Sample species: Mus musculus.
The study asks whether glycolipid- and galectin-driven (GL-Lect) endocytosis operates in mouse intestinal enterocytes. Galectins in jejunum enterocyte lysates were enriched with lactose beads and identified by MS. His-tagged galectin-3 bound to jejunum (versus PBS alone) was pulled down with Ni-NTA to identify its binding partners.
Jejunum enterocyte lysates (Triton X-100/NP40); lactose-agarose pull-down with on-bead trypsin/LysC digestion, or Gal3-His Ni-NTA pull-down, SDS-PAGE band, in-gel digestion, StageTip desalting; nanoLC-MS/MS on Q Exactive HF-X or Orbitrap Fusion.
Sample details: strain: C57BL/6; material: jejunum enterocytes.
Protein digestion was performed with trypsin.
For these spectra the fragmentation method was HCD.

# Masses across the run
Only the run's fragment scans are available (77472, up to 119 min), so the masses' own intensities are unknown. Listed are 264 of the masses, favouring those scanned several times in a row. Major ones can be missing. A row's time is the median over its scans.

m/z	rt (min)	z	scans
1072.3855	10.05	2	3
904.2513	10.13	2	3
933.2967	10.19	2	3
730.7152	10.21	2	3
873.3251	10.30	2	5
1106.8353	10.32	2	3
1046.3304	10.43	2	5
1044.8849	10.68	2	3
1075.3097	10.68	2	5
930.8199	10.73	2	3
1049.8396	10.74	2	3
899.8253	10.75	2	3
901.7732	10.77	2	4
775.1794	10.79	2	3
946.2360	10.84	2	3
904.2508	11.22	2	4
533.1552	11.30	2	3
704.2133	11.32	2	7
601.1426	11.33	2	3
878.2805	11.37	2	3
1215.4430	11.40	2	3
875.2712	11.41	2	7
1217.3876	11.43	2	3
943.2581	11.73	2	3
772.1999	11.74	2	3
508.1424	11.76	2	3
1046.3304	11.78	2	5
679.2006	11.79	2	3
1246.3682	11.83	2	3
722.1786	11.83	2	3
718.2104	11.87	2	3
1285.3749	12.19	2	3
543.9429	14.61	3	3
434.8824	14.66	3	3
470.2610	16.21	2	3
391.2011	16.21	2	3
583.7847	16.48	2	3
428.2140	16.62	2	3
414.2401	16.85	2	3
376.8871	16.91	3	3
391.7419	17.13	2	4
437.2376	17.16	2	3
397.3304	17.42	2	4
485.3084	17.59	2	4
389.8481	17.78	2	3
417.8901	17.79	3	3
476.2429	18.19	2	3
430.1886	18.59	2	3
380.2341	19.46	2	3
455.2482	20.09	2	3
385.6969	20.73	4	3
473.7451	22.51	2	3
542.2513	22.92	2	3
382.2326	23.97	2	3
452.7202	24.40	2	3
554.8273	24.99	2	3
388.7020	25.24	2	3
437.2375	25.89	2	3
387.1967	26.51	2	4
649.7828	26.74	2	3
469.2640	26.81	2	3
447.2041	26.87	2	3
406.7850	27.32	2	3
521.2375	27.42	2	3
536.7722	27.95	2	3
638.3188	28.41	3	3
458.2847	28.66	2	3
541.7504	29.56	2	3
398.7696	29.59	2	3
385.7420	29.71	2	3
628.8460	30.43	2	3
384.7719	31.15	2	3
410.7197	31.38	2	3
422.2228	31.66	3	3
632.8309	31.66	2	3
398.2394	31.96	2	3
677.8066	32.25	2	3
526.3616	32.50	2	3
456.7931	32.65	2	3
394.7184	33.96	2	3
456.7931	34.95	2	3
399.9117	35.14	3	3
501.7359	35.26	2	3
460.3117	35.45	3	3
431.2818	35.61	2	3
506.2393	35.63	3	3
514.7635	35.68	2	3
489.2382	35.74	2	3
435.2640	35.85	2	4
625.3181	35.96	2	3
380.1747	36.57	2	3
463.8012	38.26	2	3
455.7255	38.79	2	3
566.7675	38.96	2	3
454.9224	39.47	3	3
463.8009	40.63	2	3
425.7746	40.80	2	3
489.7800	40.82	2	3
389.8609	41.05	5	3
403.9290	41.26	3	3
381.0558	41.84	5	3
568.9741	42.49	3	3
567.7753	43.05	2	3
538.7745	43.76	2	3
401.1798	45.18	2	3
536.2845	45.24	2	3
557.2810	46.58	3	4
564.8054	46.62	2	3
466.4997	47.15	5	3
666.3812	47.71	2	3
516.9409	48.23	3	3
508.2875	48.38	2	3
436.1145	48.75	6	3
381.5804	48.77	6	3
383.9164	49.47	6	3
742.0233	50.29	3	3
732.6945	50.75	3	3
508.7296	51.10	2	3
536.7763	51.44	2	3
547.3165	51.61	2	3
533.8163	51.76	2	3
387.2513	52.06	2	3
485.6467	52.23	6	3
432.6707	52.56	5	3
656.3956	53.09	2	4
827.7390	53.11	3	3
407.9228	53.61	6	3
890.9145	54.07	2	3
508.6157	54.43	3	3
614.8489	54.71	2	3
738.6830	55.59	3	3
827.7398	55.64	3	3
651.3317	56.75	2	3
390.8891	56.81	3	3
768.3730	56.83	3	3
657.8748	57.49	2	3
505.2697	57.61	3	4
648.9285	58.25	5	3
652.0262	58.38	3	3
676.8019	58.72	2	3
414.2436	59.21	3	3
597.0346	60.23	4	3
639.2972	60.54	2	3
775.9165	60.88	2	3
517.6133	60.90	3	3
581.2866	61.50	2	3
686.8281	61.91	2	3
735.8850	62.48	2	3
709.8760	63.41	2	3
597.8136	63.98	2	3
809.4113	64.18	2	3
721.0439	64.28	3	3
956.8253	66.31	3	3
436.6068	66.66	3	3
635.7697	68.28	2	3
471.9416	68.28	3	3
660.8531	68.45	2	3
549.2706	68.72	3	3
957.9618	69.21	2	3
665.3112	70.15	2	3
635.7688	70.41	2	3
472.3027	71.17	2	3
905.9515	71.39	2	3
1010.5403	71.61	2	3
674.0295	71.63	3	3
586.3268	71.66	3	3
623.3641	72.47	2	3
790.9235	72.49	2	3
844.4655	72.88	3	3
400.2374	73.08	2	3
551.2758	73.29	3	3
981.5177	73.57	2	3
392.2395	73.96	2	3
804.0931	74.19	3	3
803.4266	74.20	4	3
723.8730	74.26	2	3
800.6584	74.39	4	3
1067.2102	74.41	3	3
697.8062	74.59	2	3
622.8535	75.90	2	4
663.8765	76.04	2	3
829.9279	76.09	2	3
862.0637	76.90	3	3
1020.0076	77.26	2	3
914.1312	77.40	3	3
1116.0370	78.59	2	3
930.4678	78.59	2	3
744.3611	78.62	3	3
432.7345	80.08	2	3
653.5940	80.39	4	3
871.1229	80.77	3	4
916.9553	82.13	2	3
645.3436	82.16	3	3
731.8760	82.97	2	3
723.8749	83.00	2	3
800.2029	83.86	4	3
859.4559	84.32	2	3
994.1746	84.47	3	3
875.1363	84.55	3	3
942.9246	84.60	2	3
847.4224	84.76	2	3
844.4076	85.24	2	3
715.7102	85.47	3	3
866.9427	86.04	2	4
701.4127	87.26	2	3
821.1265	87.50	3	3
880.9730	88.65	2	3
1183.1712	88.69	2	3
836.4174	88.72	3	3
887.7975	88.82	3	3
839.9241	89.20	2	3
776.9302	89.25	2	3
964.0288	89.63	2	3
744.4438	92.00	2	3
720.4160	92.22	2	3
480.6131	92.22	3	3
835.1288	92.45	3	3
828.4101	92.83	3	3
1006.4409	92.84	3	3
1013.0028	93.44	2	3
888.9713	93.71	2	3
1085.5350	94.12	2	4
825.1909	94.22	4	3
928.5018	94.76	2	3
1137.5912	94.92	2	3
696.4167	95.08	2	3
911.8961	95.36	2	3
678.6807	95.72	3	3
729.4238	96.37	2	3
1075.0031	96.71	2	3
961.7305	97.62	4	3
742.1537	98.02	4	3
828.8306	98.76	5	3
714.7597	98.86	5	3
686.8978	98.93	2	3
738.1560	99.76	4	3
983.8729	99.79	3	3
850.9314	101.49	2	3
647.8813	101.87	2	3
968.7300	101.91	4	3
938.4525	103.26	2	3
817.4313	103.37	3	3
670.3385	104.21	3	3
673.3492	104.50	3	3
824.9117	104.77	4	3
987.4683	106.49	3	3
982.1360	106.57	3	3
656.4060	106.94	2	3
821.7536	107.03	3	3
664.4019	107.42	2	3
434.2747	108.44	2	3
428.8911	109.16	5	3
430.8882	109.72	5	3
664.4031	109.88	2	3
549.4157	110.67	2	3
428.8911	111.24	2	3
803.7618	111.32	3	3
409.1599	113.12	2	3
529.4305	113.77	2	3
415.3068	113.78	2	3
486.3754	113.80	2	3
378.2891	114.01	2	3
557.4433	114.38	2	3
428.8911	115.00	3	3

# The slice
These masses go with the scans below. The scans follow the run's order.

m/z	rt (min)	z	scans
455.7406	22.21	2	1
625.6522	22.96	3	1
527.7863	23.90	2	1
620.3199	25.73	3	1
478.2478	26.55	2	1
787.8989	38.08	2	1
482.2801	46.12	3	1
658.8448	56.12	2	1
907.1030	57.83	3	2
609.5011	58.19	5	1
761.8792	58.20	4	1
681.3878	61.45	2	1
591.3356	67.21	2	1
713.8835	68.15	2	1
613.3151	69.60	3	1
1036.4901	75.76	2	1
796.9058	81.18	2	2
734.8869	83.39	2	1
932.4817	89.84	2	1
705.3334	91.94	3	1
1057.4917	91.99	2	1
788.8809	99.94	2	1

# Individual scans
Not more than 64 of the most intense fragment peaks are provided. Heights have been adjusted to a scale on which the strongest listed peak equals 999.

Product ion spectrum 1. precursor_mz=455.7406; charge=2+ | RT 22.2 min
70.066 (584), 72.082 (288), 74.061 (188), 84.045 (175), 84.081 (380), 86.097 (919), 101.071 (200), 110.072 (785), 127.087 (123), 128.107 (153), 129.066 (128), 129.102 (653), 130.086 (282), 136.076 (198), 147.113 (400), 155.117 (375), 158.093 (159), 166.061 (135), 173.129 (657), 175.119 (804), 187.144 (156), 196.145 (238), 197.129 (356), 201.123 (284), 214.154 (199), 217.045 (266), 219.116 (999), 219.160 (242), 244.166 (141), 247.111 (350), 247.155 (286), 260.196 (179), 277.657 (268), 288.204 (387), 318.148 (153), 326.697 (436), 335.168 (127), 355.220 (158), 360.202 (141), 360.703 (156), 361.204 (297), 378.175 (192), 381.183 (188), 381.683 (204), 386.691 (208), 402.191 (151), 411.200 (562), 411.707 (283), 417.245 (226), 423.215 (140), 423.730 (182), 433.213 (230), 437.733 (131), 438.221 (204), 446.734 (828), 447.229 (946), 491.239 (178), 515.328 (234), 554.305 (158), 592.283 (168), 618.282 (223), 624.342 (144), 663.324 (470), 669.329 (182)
Fragment ions: y1 +R (175.119) | y2 +L (288.204) | y3 +E (417.245) | y4 +H (554.305) | y4 2+ (277.657) | y5 +D (669.329) | y5 2+ (335.168) | y1-NH3 (158.093) | a1 (101.071) | a2 (214.154) | prec-H2O 2+ (446.734) | prec-NH3 2+ (447.229) | immonium E-H2O (84.045) | immonium L/I (86.097) | immonium H (110.072)
Sequence: QLDHELR
Posterior probability: 99%
Next best: none in contention

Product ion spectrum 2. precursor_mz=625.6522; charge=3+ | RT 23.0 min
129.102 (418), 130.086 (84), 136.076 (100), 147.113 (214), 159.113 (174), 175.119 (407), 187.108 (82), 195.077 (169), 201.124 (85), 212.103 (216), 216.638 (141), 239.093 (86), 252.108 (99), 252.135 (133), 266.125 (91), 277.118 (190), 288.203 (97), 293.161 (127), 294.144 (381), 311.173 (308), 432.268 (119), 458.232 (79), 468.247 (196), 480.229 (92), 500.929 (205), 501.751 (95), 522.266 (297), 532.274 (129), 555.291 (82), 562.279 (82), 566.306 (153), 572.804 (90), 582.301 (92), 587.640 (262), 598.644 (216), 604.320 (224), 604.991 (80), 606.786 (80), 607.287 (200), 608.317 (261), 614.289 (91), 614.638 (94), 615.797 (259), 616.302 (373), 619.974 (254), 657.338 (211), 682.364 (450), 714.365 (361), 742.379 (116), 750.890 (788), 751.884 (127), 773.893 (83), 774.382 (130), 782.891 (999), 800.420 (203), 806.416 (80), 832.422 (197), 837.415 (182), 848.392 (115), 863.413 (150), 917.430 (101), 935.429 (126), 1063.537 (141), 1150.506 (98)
Fragment ions: y1 +R (175.119) | y3 +TR (432.268) | y3 2+ (216.638) | y7 2+ (468.247) | y11 2+ (657.338) | y12 2+ +N (714.365) | y13 2+ +H (782.891) | y13 3+ (522.266) | y14 2+ +V (832.422) | y14 3+ (555.291) | y15 3+ +P (587.640) | b2 +NP (212.103) | b3 +V (311.173) | b5 +HN (562.279) | y12-CH4SO 2+ (682.364) | y13-CH4SO 2+ (750.890) | y13-H2O 2+ (773.893) | y13-NH3 2+ (774.382) | b2-NH3 (195.077) | b3-H2O (293.161) | b3-NH3 (294.144) | prec-CH4SO 3+ (604.320) | prec-NH3 3+ (619.974) | internal GHA (266.125)
Sequence: NPVHNGHALLM[Oxidation]QDTRR
Posterior probability: 90%
Next best: none in contention

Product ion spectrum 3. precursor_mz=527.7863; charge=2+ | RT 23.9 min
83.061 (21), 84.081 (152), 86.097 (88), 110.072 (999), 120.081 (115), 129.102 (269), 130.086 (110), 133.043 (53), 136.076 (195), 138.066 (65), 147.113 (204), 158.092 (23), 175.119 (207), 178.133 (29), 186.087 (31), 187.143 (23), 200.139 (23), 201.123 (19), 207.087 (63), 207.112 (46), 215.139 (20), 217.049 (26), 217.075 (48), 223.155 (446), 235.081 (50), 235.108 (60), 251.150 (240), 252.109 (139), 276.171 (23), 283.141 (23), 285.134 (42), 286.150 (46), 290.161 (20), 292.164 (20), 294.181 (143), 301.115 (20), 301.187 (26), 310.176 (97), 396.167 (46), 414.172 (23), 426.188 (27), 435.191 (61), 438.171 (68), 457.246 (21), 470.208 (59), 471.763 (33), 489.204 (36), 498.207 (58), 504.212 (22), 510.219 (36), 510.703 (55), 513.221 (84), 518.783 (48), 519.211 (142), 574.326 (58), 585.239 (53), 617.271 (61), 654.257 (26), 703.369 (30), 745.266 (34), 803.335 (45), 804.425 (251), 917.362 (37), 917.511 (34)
Fragment ions: y1 +R (175.119) | y6 (574.326) | y7 +E (703.369) | y8 +T (804.425) | y9 +I (917.511) | b2 +HI (251.150) | y1-NH3 (158.092) | a2 (223.155) | prec-H2O 2+ (518.783) | internal IT-CO (187.143) | internal IT (215.139) | immonium L/I (86.097) | immonium H (110.072)
Sequence: HITESGLAAR
Posterior probability: 75%
Next best: another sequence or form [25%]
Further peaks fit a co-eluting peptide: HNADFC[Carbamidomethyl]YK [z=2] - y1 (147.113) | b2 (252.109) | y2 (310.176) | b4 (438.171) | y3 (470.208) | b5 (585.239) | y4 (617.271) | y6 (803.335)

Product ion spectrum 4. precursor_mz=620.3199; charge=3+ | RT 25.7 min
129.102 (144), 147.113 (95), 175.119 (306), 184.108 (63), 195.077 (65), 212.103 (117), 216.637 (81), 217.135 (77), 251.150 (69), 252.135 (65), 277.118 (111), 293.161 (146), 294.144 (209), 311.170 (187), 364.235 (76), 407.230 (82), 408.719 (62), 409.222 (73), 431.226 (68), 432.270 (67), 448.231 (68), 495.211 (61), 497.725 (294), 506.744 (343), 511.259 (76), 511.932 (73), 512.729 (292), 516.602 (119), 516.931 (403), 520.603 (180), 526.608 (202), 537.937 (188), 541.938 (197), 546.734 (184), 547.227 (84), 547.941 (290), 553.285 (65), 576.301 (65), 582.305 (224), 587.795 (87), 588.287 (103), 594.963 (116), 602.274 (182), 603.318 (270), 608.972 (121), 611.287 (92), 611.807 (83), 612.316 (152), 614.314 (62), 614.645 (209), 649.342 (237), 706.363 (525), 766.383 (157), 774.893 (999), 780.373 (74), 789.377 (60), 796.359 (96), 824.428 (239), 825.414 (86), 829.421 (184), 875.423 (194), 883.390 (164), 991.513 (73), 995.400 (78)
Compared with scan 2, this peptide measures about 16.00 Da lighter. The peaks in common include scan 2's b2, b3, y1, y3 and y3 2+. Moved by the same mass, divided by the ion's charge: that scan's y11 2+ to 649.342, y12 2+ to 706.363, y13 2+ to 774.893, y13 3+ to 516.931, y14 2+ to 824.428.
Fragment ions: y1 +R (175.119) | y3 +TR (432.270) | y3 2+ (216.637) | y11 2+ (649.342) | y12 2+ +N (706.363) | y13 2+ +H (774.893) | y13 3+ (516.931) | y14 2+ +V (824.428) | y15 3+ +P (582.305) | b2 +NP (212.103) | b3 +V (311.170) | b4 +H (448.231) | y10-NH3 2+ (612.316) | y13-NH3 2+ (766.383) | b2-NH3 (195.077) | b3-H2O (293.161) | b3-NH3 (294.144) | a2 (184.108) | prec-H2O 3+ (614.314) | prec-NH3 3+ (614.645)
Sequence: NPVHNGHALLMQDTRR
Posterior probability: 90%
Next best: none in contention

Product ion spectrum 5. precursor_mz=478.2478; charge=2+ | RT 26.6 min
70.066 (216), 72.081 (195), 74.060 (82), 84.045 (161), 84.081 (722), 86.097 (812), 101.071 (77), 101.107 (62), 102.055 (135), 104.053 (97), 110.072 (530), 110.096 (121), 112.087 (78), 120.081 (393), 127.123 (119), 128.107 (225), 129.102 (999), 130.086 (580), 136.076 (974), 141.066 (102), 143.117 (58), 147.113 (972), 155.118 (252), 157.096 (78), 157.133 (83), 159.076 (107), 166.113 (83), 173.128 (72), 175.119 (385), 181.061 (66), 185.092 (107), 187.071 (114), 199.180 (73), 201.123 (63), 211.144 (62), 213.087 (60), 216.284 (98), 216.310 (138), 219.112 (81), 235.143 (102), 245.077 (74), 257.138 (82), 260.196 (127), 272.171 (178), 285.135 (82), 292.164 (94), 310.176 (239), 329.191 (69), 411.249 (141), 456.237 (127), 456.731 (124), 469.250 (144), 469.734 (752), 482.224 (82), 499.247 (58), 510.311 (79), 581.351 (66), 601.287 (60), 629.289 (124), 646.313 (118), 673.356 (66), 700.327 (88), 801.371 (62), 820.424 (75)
Fragment ions: y1 +K (147.113) | y2 +Y (310.176) | y6 (700.327) | y7 +T (801.371) | b1 +[Delta:H(2)C(2)]-K (155.118) | b5 (499.247) | b6 +F (646.313) | y1-H2O (129.102) | y1-NH3 (130.086) | y2-H2O (292.164) | b5-NH3 (482.224) | b6-NH3 (629.289) | a1 (127.123) | prec-H2O 2+ (469.250) | prec-NH3 2+ (469.734) | immonium T (74.060) | immonium E-H2O (84.045) | immonium K-NH3 (84.081) | immonium K (101.107) | immonium E (102.055) | immonium F (120.081) | immonium Y (136.076)
Sequence: [Delta:H(2)C(2)]-KTGEGFYK
Posterior probability: 90%
Next best: none in contention

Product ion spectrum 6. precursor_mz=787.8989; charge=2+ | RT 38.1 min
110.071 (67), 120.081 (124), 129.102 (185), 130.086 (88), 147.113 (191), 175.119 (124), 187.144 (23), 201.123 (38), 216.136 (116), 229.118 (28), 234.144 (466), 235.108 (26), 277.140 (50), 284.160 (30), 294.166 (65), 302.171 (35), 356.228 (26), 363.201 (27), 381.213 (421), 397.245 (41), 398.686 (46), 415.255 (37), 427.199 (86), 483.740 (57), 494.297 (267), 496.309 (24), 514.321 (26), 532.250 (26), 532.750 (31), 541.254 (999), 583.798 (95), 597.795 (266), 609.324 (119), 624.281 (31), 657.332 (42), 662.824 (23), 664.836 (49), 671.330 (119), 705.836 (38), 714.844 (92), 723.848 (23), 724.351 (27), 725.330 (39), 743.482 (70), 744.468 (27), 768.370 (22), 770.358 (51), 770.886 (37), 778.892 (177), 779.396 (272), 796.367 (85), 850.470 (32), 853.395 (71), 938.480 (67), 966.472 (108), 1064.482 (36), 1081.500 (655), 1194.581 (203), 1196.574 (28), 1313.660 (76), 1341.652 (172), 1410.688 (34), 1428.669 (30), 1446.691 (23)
Fragment ions: y1 +K (147.113) | y2 +S (234.144) | y3 +F (381.213) | y4 +I (494.297) | y5 +D (609.324) | y8 +AGI (850.470) | b2 +HR (294.166) | b5 +ESN (624.281) | b6 +T (725.330) | b7 +A (796.367) | b7 2+ (398.686) | b8 +G (853.395) | b8 2+ (427.199) | b9 +I (966.472) | b9 2+ (483.740) | b10 +D (1081.500) | b10 2+ (541.254) | b11 +I (1194.581) | b11 2+ (597.795) | b12 +F (1341.652) | b12 2+ (671.330) | b13 2+ +S (714.844) | y1-H2O (129.102) | y1-NH3 (130.086) | y2-H2O (216.136) | y3-H2O (363.201) | b2-NH3 (277.140) | b10-NH3 (1064.482) | b10-H2O 2+ (532.250) | b13-H2O 2+ (705.836) | a7 (768.370) | a9 (938.480) | a12 (1313.660) | prec-H2O 2+ (778.892) | internal ID-CO (201.123) | internal ID (229.118) | internal FS (235.108) | immonium H (110.071) | immonium F (120.081) | b10-H2O 2+ isotope (532.750) | prec-H2O 2+ isotope (779.396)
Sequence: HRESNTAGIDIFSK
Posterior probability: 99%
Next best: none in contention

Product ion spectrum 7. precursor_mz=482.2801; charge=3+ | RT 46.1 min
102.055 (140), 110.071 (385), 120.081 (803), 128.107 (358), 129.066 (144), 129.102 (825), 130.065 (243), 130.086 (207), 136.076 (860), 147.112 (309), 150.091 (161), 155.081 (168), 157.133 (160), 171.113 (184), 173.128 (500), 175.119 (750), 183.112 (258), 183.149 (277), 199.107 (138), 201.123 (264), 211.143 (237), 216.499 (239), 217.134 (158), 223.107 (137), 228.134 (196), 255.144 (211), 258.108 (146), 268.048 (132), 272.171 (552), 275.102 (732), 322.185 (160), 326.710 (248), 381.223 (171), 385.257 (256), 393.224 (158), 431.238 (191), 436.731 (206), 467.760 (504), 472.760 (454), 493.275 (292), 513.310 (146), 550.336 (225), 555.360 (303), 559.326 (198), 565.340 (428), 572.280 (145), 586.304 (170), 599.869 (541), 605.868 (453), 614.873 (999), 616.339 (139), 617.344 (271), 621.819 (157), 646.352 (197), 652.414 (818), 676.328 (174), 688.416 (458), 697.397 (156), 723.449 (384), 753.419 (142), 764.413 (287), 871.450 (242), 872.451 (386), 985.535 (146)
Fragment ions: nothing assigned
Sequence: unassigned

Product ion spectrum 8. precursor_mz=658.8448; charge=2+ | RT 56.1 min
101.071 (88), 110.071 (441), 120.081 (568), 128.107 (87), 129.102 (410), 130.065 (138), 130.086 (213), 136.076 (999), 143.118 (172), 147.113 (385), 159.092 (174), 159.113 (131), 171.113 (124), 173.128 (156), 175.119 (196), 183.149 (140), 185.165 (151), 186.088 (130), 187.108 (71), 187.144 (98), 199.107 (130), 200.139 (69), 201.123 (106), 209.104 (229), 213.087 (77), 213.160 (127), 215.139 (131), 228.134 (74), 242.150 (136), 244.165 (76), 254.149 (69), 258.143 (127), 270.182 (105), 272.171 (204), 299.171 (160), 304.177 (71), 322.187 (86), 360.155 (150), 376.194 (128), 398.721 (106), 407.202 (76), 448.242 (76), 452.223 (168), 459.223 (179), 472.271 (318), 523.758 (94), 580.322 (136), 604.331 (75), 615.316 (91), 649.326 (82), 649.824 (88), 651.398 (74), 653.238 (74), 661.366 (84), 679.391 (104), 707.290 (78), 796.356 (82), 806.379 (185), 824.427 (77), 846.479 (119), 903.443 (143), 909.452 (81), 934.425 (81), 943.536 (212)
Fragment ions: y1 +R (175.119) | y4 +GSG (376.194) | y7 +DTD (707.290) | y9 +QV (934.425) | b2 +VL (213.160) | b3 +G (270.182) | a2 (185.165) | immonium Q (101.071)
Sequence: VLGIQVDTDGSGR
Posterior probability: 90%
Next best: none in contention

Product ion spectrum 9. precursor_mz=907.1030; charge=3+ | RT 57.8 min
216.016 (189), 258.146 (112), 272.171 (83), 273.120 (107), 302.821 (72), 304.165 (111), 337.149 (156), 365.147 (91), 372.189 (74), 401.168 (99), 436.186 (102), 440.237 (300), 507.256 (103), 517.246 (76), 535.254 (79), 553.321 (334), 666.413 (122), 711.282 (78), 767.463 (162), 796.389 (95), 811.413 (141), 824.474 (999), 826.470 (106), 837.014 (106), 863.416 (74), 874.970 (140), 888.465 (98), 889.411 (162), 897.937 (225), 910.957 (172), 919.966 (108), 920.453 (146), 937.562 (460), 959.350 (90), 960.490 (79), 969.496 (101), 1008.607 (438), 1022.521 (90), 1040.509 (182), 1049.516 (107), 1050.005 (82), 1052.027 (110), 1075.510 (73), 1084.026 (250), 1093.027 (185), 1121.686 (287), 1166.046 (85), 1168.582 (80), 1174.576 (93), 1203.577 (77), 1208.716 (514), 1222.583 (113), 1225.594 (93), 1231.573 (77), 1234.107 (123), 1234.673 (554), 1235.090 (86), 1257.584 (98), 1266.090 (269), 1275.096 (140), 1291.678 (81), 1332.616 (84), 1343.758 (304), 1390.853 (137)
Fragment ions: nothing assigned
Sequence: no confident match

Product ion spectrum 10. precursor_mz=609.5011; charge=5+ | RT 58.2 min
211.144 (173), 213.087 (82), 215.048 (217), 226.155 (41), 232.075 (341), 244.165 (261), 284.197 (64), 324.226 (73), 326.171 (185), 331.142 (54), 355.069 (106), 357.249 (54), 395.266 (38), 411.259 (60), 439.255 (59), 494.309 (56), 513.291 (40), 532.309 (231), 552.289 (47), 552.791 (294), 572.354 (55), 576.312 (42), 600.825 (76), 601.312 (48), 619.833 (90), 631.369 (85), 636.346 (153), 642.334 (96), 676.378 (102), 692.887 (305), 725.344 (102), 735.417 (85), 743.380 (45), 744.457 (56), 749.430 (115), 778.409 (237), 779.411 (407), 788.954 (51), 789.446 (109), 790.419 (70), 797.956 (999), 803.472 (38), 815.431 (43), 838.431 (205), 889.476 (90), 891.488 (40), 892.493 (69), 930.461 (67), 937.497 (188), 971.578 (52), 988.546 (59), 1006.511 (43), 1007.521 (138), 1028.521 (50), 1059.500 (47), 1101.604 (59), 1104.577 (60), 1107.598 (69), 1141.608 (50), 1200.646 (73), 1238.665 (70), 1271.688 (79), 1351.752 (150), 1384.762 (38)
Fragment ions: y5 (572.354) | y6 +Y (735.417) | b4 (513.291) | b5 +E (642.334) | b6 +T (743.380)
Sequence: RLGWETPLHFDHSTYTETHYGQVLR
Posterior probability: 60%
Next best: another sequence or form [40%]
Further peaks fit a co-eluting peptide: AC[Carbamidomethyl]PLLANDNILHHLPK [z=3] - b2 (232.075) | y2 (244.165) | y3 (357.249) | y4 (494.309) | y5 (631.369) | y8 (971.578) | y10 (1200.646) | y11 (1271.688) | y12 (1384.762)

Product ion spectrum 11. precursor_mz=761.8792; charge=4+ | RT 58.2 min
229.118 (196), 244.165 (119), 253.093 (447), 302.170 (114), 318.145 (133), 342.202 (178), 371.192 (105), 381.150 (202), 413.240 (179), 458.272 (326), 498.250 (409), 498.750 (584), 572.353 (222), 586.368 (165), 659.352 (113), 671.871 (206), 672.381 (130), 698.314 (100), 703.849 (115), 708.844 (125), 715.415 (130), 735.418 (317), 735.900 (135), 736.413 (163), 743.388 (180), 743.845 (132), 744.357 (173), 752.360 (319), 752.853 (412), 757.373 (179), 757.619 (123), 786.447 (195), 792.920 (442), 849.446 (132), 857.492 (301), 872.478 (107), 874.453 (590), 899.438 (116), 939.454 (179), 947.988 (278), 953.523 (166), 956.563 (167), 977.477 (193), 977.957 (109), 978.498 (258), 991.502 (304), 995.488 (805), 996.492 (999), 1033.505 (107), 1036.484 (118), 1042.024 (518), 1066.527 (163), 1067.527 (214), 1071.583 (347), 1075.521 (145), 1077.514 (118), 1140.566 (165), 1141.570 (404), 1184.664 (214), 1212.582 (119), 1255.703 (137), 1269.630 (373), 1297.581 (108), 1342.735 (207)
Fragment ions: y5 (572.353) | y6 +Y (735.418) | y7 +H (872.478) | b6 (743.388) | b8 +PL (953.523) | b18-H2O 2+ (1077.514) | prec-NH3 4+ (757.373) | prec-NH3 4+ isotope (757.619)
Sequence: RLGWETPLHFDHSTYTETHYGQVLR isolated at M+1
Posterior probability: 90%
Next best: none in contention

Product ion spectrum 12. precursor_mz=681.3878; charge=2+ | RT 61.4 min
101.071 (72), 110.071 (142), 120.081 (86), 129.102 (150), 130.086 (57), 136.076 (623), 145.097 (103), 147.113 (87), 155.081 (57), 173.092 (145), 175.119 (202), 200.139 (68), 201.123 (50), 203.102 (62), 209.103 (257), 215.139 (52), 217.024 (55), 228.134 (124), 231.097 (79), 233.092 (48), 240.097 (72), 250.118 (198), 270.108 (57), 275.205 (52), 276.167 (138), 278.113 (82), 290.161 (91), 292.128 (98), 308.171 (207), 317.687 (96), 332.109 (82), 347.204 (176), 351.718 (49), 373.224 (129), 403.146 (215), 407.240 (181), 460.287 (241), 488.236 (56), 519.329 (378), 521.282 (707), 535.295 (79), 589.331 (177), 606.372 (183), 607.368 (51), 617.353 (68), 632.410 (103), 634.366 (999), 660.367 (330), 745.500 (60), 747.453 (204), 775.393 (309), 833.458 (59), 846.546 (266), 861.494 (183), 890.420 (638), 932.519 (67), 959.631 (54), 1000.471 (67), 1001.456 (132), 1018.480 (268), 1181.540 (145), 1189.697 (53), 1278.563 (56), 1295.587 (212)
Fragment ions: y1 +K (147.113) | y2 +K (275.205) | y4 +PF (519.329) | y5 +L (632.410) | y6 +L (745.500) | y7 +T (846.546) | y8 +I (959.631) | b2 +AT (173.092) | b4 +DD (403.146) | y1-H2O (129.102) | y1-NH3 (130.086) | b2-H2O (155.081) | b3-H2O (270.108) | a2 (145.097) | immonium F (120.081)
Sequence: ATDDITLLPFKK
Posterior probability: 99%
Next best: none in contention
Further peaks fit a co-eluting peptide: HAVVNLINYQDDAELATR [z=3] - y1 (175.119) | b2 (209.103) | y2 (276.167) | b3 (308.171) | y3 (347.204) | b4 (407.240) | y4 (460.287) | b5 (521.282) | y5 (589.331) | b6 (634.366) | y6 (660.367) | b7 (747.453) | y7 (775.393) | b8 (861.494) | y8 (890.420) | y9 (1018.480) | y10 (1181.540) | y11 (1295.587)

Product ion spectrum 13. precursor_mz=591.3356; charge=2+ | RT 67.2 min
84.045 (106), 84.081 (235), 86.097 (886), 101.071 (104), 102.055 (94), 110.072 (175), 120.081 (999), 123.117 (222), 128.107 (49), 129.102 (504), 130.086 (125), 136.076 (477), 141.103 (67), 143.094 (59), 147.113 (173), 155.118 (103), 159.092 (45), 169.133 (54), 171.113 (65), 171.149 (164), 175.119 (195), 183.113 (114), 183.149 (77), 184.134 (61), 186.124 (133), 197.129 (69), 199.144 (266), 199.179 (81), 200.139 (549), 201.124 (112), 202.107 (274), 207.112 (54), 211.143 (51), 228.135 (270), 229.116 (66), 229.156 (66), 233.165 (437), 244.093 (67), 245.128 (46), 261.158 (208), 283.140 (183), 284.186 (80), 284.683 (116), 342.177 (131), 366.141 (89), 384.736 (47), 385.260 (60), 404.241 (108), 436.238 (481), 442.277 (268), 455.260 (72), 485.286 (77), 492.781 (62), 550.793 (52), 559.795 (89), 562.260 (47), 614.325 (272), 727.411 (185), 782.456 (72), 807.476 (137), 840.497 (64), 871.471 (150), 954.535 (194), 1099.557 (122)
Fragment ions: y1 +R (175.119) | y3 +PL (385.260) | y4 +G (442.277) | y6 +GD (614.325) | y7 +L (727.411) | y8 +L (840.497) | y9 +N (954.535) | b2 +NI (228.135) | b3 +N (342.177) | b4 +L (455.260) | a2 (200.139) | immonium L/I (86.097)
Sequence: NINLLGDGPLR
Posterior probability: 99%
Next best: none in contention

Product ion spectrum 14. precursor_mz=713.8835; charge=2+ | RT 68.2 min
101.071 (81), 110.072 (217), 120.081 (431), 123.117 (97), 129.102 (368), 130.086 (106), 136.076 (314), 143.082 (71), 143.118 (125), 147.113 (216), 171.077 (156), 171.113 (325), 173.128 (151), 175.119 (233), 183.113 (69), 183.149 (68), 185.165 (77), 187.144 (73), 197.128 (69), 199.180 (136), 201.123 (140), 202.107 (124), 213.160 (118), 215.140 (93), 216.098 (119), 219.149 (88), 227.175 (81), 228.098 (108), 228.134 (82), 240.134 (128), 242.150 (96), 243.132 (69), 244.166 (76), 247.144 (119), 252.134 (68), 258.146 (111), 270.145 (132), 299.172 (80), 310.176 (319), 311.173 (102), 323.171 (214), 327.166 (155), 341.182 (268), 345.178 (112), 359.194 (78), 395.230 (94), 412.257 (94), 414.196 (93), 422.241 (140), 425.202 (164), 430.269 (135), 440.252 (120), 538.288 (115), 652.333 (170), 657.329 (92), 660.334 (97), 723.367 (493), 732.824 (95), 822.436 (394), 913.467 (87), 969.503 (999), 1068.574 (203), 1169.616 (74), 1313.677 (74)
Fragment ions: y1 +K (147.113) | y2 +Y (310.176) | y3 +D (425.202) | y4 +L (538.288) | y5 +N (652.333) | y6 +A (723.367) | y7 +V (822.436) | y8 +F (969.503) | y9 +V (1068.574) | y10 +T (1169.616) | y12 +GS (1313.677) | b2 +LG (171.113) | b3 +S (258.146) | b4 +T (359.194) | y1-H2O (129.102) | y1-NH3 (130.086) | b3-H2O (240.134) | b4-H2O (341.182) | b5-H2O (440.252) | a2 (143.118) | internal TV-CO (173.128) | internal TV-H2O (183.113) | internal TV (201.123) | internal VF-CO (219.149) | internal NL (228.134) | internal VF (247.144) | internal ANL (299.172) | internal GSTV (345.178) | internal ANLD (414.196) | immonium F (120.081) | immonium Y (136.076)
Sequence: LGSTVFVANLDYK
Posterior probability: 99%
Next best: none in contention

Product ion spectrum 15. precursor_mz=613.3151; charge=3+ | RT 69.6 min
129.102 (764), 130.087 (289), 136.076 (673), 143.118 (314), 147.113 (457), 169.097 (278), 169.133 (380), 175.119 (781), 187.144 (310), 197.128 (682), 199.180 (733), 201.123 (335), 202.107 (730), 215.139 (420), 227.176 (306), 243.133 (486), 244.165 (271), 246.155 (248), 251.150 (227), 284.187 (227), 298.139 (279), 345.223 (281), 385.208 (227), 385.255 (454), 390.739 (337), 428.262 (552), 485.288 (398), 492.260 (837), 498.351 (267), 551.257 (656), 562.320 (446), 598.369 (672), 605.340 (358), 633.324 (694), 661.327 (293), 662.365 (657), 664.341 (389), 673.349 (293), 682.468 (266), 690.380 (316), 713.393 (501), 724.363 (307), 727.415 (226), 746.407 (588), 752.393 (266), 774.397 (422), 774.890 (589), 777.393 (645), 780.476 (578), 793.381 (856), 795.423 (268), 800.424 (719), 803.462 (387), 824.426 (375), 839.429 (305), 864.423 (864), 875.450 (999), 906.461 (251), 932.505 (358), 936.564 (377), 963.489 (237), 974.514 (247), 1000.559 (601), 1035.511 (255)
Fragment ions: y1 +R (175.119) | y2 +A (246.155) | y3 +V (345.223) | y4 +M[Oxidation] (492.260) | y5 +I (605.340) | y6 +G (662.365) | y7 +D (777.393) | y8 +S (864.423) | y9 +V (963.489) | b5 (633.324) | b6 +L (746.407) | b7 +E (875.450) | b8 +V (974.514) | y4-CH4SO (428.262) | y6-CH4SO (598.369) | y7-CH4SO (713.393) | y8-CH4SO (800.424)
Sequence: KFDEILEVSDGIM[Oxidation]VAR
Posterior probability: 99%
Next best: none in contention

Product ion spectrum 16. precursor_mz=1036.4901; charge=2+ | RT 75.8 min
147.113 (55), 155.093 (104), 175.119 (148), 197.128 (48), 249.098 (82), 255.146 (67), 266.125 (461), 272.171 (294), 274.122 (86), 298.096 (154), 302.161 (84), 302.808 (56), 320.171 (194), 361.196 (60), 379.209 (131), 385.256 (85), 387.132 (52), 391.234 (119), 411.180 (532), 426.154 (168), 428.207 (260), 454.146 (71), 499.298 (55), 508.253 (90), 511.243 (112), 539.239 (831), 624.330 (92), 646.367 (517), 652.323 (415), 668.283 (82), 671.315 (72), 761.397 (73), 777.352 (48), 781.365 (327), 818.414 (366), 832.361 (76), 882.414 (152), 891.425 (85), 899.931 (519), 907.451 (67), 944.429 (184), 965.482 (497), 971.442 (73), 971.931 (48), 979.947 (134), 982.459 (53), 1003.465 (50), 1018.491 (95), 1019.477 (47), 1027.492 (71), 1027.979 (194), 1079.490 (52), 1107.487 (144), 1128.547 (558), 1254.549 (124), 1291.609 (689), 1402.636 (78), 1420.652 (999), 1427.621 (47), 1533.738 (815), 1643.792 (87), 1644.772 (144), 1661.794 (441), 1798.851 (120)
Fragment ions: y1 +R (175.119) | y2 +P (272.171) | y3 +L (385.256) | y4 +N (499.298) | y5 +F (646.367) | y6 +D (761.397) | y7 +G (818.414) | y8 +F (965.482) | y9 +Y (1128.547) | y10 +Y (1291.609) | y11 +E (1420.652) | y12 +I (1533.738) | y13 +Q (1661.794) | y14 +H (1798.851) | y14 2+ (899.931) | y15 2+ +C[Carbamidomethyl] (979.947) | b2 +IC[Carbamidomethyl] (274.122) | b3 +H (411.180) | b4 +Q (539.239) | b5 +I (652.323) | b6 +E (781.365) | b7 +Y (944.429) | b8 +Y (1107.487) | b9 +F (1254.549) | y2-NH3 (255.146) | y11-H2O (1402.636) | y13-H2O (1643.792) | y13-NH3 (1644.772) | y14-NH3 2+ (891.425) | a4 (511.243) | a5 (624.330) | a8 (1079.490) | prec-NH3 2+ (1027.979) | internal HQ (266.125) | internal C[Carbamidomethyl]H (298.096) | internal HQI (379.209) | internal C[Carbamidomethyl]HQ (426.154) | internal HQIE (508.253)
Sequence: IC[Carbamidomethyl]HQIEYYFGDFNLPR
Posterior probability: 99%
Next best: none in contention

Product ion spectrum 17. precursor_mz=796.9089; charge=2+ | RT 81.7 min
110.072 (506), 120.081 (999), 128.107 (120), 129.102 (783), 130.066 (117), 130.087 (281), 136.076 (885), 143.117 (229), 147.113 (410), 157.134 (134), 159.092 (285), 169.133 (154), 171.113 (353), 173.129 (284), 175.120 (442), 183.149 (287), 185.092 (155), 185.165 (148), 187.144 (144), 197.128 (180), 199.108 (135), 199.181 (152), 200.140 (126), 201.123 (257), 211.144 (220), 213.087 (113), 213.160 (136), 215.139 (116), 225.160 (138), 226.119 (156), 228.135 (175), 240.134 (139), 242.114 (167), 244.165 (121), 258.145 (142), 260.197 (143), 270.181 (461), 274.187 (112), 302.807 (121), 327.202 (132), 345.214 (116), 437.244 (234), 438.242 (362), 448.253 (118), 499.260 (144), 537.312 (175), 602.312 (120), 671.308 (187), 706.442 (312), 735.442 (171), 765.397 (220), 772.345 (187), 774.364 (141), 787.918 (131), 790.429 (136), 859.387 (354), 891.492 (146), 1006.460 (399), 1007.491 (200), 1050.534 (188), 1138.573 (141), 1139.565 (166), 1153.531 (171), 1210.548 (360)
Fragment ions: nothing assigned
Sequence: no reliable match

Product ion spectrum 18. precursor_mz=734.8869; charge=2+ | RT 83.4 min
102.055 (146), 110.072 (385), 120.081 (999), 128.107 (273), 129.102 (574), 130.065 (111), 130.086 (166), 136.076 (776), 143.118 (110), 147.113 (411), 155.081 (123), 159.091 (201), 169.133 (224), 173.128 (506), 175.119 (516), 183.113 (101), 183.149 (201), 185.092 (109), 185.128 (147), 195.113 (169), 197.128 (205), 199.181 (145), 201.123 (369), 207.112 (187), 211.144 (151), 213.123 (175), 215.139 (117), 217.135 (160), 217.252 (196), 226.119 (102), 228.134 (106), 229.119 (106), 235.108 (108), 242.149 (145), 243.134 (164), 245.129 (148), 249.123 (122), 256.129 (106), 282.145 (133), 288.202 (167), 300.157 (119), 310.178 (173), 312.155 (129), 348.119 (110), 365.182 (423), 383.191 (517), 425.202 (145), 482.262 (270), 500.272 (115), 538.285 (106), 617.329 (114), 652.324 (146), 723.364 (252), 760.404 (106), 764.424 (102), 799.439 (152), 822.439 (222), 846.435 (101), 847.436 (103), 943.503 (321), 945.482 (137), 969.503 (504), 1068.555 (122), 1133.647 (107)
Compared with scan 14, the neutral mass is about 42.01 Da heavier. Shared peaks include that scan's y2, y3, y4, y5, y6, y7, y8 and y9. Shifted by that mass: that scan's b2 to 213.123, b3 to 300.157.
Fragment ions: y1 +K (147.113) | y2 +Y (310.178) | y3 +D (425.202) | y4 +L (538.285) | y5 +N (652.324) | y6 +A (723.364) | y7 +V (822.439) | y8 +F (969.503) | y9 +V (1068.555) | b2 +[Acetyl]-LG (213.123) | b3 +S (300.157) | b5 +TV (500.272) | y1-H2O (129.102) | y1-NH3 (130.086) | b2-H2O (195.113) | b3-H2O (282.145) | b4-H2O (383.191) | b5-H2O (482.262) | b8-H2O (799.439) | a1 (128.107) | a2 (185.128) | internal TV-CO (173.128) | internal TV-H2O (183.113) | internal TV (201.123) | internal NL (228.134) | internal LD (229.119) | immonium F (120.081) | immonium Y (136.076)
Sequence: [Acetyl]-LGSTVFVANLDYK
Posterior probability: 85%
Next best: another sequence or form [15%]

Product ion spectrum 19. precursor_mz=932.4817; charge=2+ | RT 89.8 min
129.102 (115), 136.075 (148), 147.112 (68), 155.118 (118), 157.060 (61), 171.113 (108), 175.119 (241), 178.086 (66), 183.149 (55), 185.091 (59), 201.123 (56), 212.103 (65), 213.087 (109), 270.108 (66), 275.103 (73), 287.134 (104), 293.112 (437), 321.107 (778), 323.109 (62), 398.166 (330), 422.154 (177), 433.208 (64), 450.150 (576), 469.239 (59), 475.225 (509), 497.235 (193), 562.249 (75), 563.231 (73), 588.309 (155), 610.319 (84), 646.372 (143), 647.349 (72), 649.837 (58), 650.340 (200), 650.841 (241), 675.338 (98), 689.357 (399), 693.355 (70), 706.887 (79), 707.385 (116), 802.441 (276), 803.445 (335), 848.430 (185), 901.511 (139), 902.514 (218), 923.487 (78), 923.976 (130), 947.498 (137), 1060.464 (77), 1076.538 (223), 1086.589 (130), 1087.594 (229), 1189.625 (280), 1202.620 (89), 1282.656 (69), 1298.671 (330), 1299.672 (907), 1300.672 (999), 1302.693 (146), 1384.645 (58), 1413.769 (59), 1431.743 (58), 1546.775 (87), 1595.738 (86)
Fragment ions: y1 +R (175.119) | y6 (646.372) | y8 +SD (848.430) | y9 +V (947.498) | y10 +E (1076.538) | y11 +L (1189.625) | y12 +I (1302.693) | y13 +E (1431.743) | y14 +D (1546.775) | b1 +[Acetyl]-K (171.113) | b3 +FD (433.208) | b4 +E (562.249) | b5 +I (675.338) | prec-NH3 2+ (923.976)
Sequence: [Acetyl]-KFDEILEVSDGIMVAR
Posterior probability: 65%
Next best: another sequence or form [35%]

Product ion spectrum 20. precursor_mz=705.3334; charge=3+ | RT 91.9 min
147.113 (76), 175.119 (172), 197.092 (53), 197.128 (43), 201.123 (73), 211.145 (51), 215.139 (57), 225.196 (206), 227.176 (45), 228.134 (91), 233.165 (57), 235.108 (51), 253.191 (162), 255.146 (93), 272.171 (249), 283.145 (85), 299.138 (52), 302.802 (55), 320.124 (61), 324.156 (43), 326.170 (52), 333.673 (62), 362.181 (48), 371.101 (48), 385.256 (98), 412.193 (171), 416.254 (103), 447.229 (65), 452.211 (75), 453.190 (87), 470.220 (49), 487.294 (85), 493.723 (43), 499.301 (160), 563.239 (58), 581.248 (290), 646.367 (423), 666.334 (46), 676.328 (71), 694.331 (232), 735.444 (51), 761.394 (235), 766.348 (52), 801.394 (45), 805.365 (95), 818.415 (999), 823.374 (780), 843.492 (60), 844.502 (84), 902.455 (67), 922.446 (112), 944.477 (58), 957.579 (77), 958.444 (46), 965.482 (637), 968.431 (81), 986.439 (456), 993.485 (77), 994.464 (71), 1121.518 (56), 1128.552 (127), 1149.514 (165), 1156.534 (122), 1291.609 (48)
Against scan 16, the neutral mass is about 42.01 Da heavier. Shared peaks include that scan's y3, y4, y5, y6, y7, y8, y9 and y10. Moved by the same mass: scan 16's b3 to 453.190, b4 to 581.248, b5 to 694.331, b6 to 823.374, b7 to 986.439.
Fragment ions: y1 +R (175.119) | y2 +P (272.171) | y3 +L (385.256) | y4 +N (499.301) | y5 +F (646.367) | y6 +D (761.394) | y7 +G (818.415) | y8 +F (965.482) | y9 +Y (1128.552) | y10 +Y (1291.609) | b3 +[Acetyl]-IC[Carbamidomethyl]H (453.190) | b4 +Q (581.248) | b5 +I (694.331) | b6 +E (823.374) | b6 2+ (412.193) | b7 +Y (986.439) | b7 2+ (493.723) | b8 +Y (1149.514) | y2-NH3 (255.146) | y7-NH3 (801.394) | b4-H2O (563.239) | b5-H2O (676.328) | b6-H2O (805.365) | b7-H2O (968.431) | a5 (666.334) | a7 (958.444) | internal LP (211.145) | internal NL (228.134) | internal FGD (320.124)
Sequence: [Acetyl]-IC[Carbamidomethyl]HQIEYYFGDFNLPR
Posterior probability: 80%
Next best: another sequence or form [20%]

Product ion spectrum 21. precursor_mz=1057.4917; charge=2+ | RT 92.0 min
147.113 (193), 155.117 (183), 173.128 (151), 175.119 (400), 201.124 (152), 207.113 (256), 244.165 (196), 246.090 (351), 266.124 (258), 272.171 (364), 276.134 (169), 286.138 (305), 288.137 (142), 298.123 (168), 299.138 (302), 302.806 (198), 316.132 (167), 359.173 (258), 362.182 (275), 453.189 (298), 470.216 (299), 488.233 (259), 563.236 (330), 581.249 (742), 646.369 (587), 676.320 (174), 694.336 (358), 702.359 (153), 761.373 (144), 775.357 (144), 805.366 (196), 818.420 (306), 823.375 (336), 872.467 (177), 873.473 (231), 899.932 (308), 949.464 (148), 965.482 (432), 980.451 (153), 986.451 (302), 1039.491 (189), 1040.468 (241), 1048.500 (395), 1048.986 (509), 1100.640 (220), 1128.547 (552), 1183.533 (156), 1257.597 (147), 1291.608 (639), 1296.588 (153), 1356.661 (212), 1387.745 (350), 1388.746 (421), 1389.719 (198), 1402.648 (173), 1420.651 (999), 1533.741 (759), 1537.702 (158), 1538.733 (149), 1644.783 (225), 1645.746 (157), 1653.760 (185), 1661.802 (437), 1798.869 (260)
Against scan 16, this peptide measures about 42.00 Da heavier. Recurring here: that scan's y8, y9, y10, y11, y12, y13, y14 and y14 2+. Shifted by that mass: that scan's b2 to 316.132, b3 to 453.189, b4 to 581.249, b5 to 694.336, b6 to 823.375.
Fragment ions: y1 +R (175.119) | y2 +P (272.171) | y5 +FNL (646.369) | y7 +GD (818.420) | y8 +F (965.482) | y9 +Y (1128.547) | y10 +Y (1291.608) | y11 +E (1420.651) | y12 +I (1533.741) | y13 +Q (1661.802) | y14 +H (1798.869) | y14 2+ (899.932) | b2 +[Acetyl]-IC[Carbamidomethyl] (316.132) | b3 +H (453.189) | b4 +Q (581.249) | b5 +I (694.336) | b6 +E (823.375) | b7 +Y (986.451) | b9 +YF (1296.588) | y11-H2O (1402.648) | y13-NH3 (1644.783) | b2-H2O (298.123) | b4-H2O (563.236) | b5-H2O (676.320) | b6-H2O (805.366) | a2 (288.137) | prec-H2O 2+ (1048.500) | prec-NH3 2+ (1048.986) | internal HQ (266.124)
Sequence: [Acetyl]-IC[Carbamidomethyl]HQIEYYFGDFNLPR
Posterior probability: 90%
Next best: none in contention

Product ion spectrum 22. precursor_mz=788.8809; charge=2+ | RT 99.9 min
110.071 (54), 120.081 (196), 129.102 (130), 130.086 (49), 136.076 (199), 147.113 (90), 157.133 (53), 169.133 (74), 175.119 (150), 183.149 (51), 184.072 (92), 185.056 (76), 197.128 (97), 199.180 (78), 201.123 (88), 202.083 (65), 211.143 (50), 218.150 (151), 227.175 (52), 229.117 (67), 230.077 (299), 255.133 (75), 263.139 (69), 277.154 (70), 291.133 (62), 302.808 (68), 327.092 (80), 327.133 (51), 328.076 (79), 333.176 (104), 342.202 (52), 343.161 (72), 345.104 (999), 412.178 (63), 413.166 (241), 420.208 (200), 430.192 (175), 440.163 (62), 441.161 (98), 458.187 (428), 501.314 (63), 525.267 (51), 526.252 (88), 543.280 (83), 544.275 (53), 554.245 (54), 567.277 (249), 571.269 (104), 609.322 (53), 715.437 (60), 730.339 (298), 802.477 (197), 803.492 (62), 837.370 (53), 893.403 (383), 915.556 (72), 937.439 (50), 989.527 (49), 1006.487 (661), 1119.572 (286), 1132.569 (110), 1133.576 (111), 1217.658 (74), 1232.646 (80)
Fragment ions: y1 +K (147.113) | y2 +A (218.150) | y3 +D (333.176) | y4 +S (420.208) | y5 +F (567.277) | y6 +Y (730.339) | y7 +Y (893.403) | y8 +L (1006.487) | y9 +I (1119.572) | y10 +L (1232.646) | b2 +NN[Deamidated] (230.077) | b3 +D (345.104) | b4 +L (458.187) | b5 +I (571.269) | y1-H2O (129.102) | y1-NH3 (130.086) | y2-NH3 (201.123) | b3-H2O (327.092) | b3-NH3 (328.076) | b4-NH3 (441.161) | b5-NH3 (554.245) | a2 (202.083) | a4 (430.192) | a5 (543.280) | internal LI-CO (199.180) | internal LI (227.175) | internal DL (229.117) | internal LY (277.154) | internal YY (327.133) | internal DLI (342.202) | immonium F (120.081) | immonium Y (136.076)
Sequence: NN[Deamidated]DLILYYFSDAK
Posterior probability: 90%
Next best: N[Deamidated]NDLILYYFSDAK [10%]

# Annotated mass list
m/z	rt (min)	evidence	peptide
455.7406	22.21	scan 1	QLDHELR
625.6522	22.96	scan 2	NPVHNGHALLM[Oxidation]QDTRR
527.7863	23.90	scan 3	HITESGLAAR (uncertain)
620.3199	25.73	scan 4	NPVHNGHALLMQDTRR
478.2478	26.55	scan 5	[Delta:H(2)C(2)]-KTGEGFYK
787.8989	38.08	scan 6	HRESNTAGIDIFSK
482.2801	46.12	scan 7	no label
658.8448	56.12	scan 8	VLGIQVDTDGSGR
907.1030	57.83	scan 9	no label
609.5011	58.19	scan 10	RLGWETPLHFDHSTYTETHYGQVLR (uncertain)
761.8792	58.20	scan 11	RLGWETPLHFDHSTYTETHYGQVLR isolated at M+1
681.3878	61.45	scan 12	ATDDITLLPFKK
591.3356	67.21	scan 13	NINLLGDGPLR
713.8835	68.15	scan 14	LGSTVFVANLDYK
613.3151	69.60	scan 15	KFDEILEVSDGIM[Oxidation]VAR
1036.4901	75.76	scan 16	IC[Carbamidomethyl]HQIEYYFGDFNLPR
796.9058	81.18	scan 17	no label
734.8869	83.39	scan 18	[Acetyl]-LGSTVFVANLDYK
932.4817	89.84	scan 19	[Acetyl]-KFDEILEVSDGIMVAR (uncertain)
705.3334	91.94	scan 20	[Acetyl]-IC[Carbamidomethyl]HQIEYYFGDFNLPR (uncertain)
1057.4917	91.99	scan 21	[Acetyl]-IC[Carbamidomethyl]HQIEYYFGDFNLPR
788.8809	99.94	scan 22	NN[Deamidated]DLILYYFSDAK (site uncertain)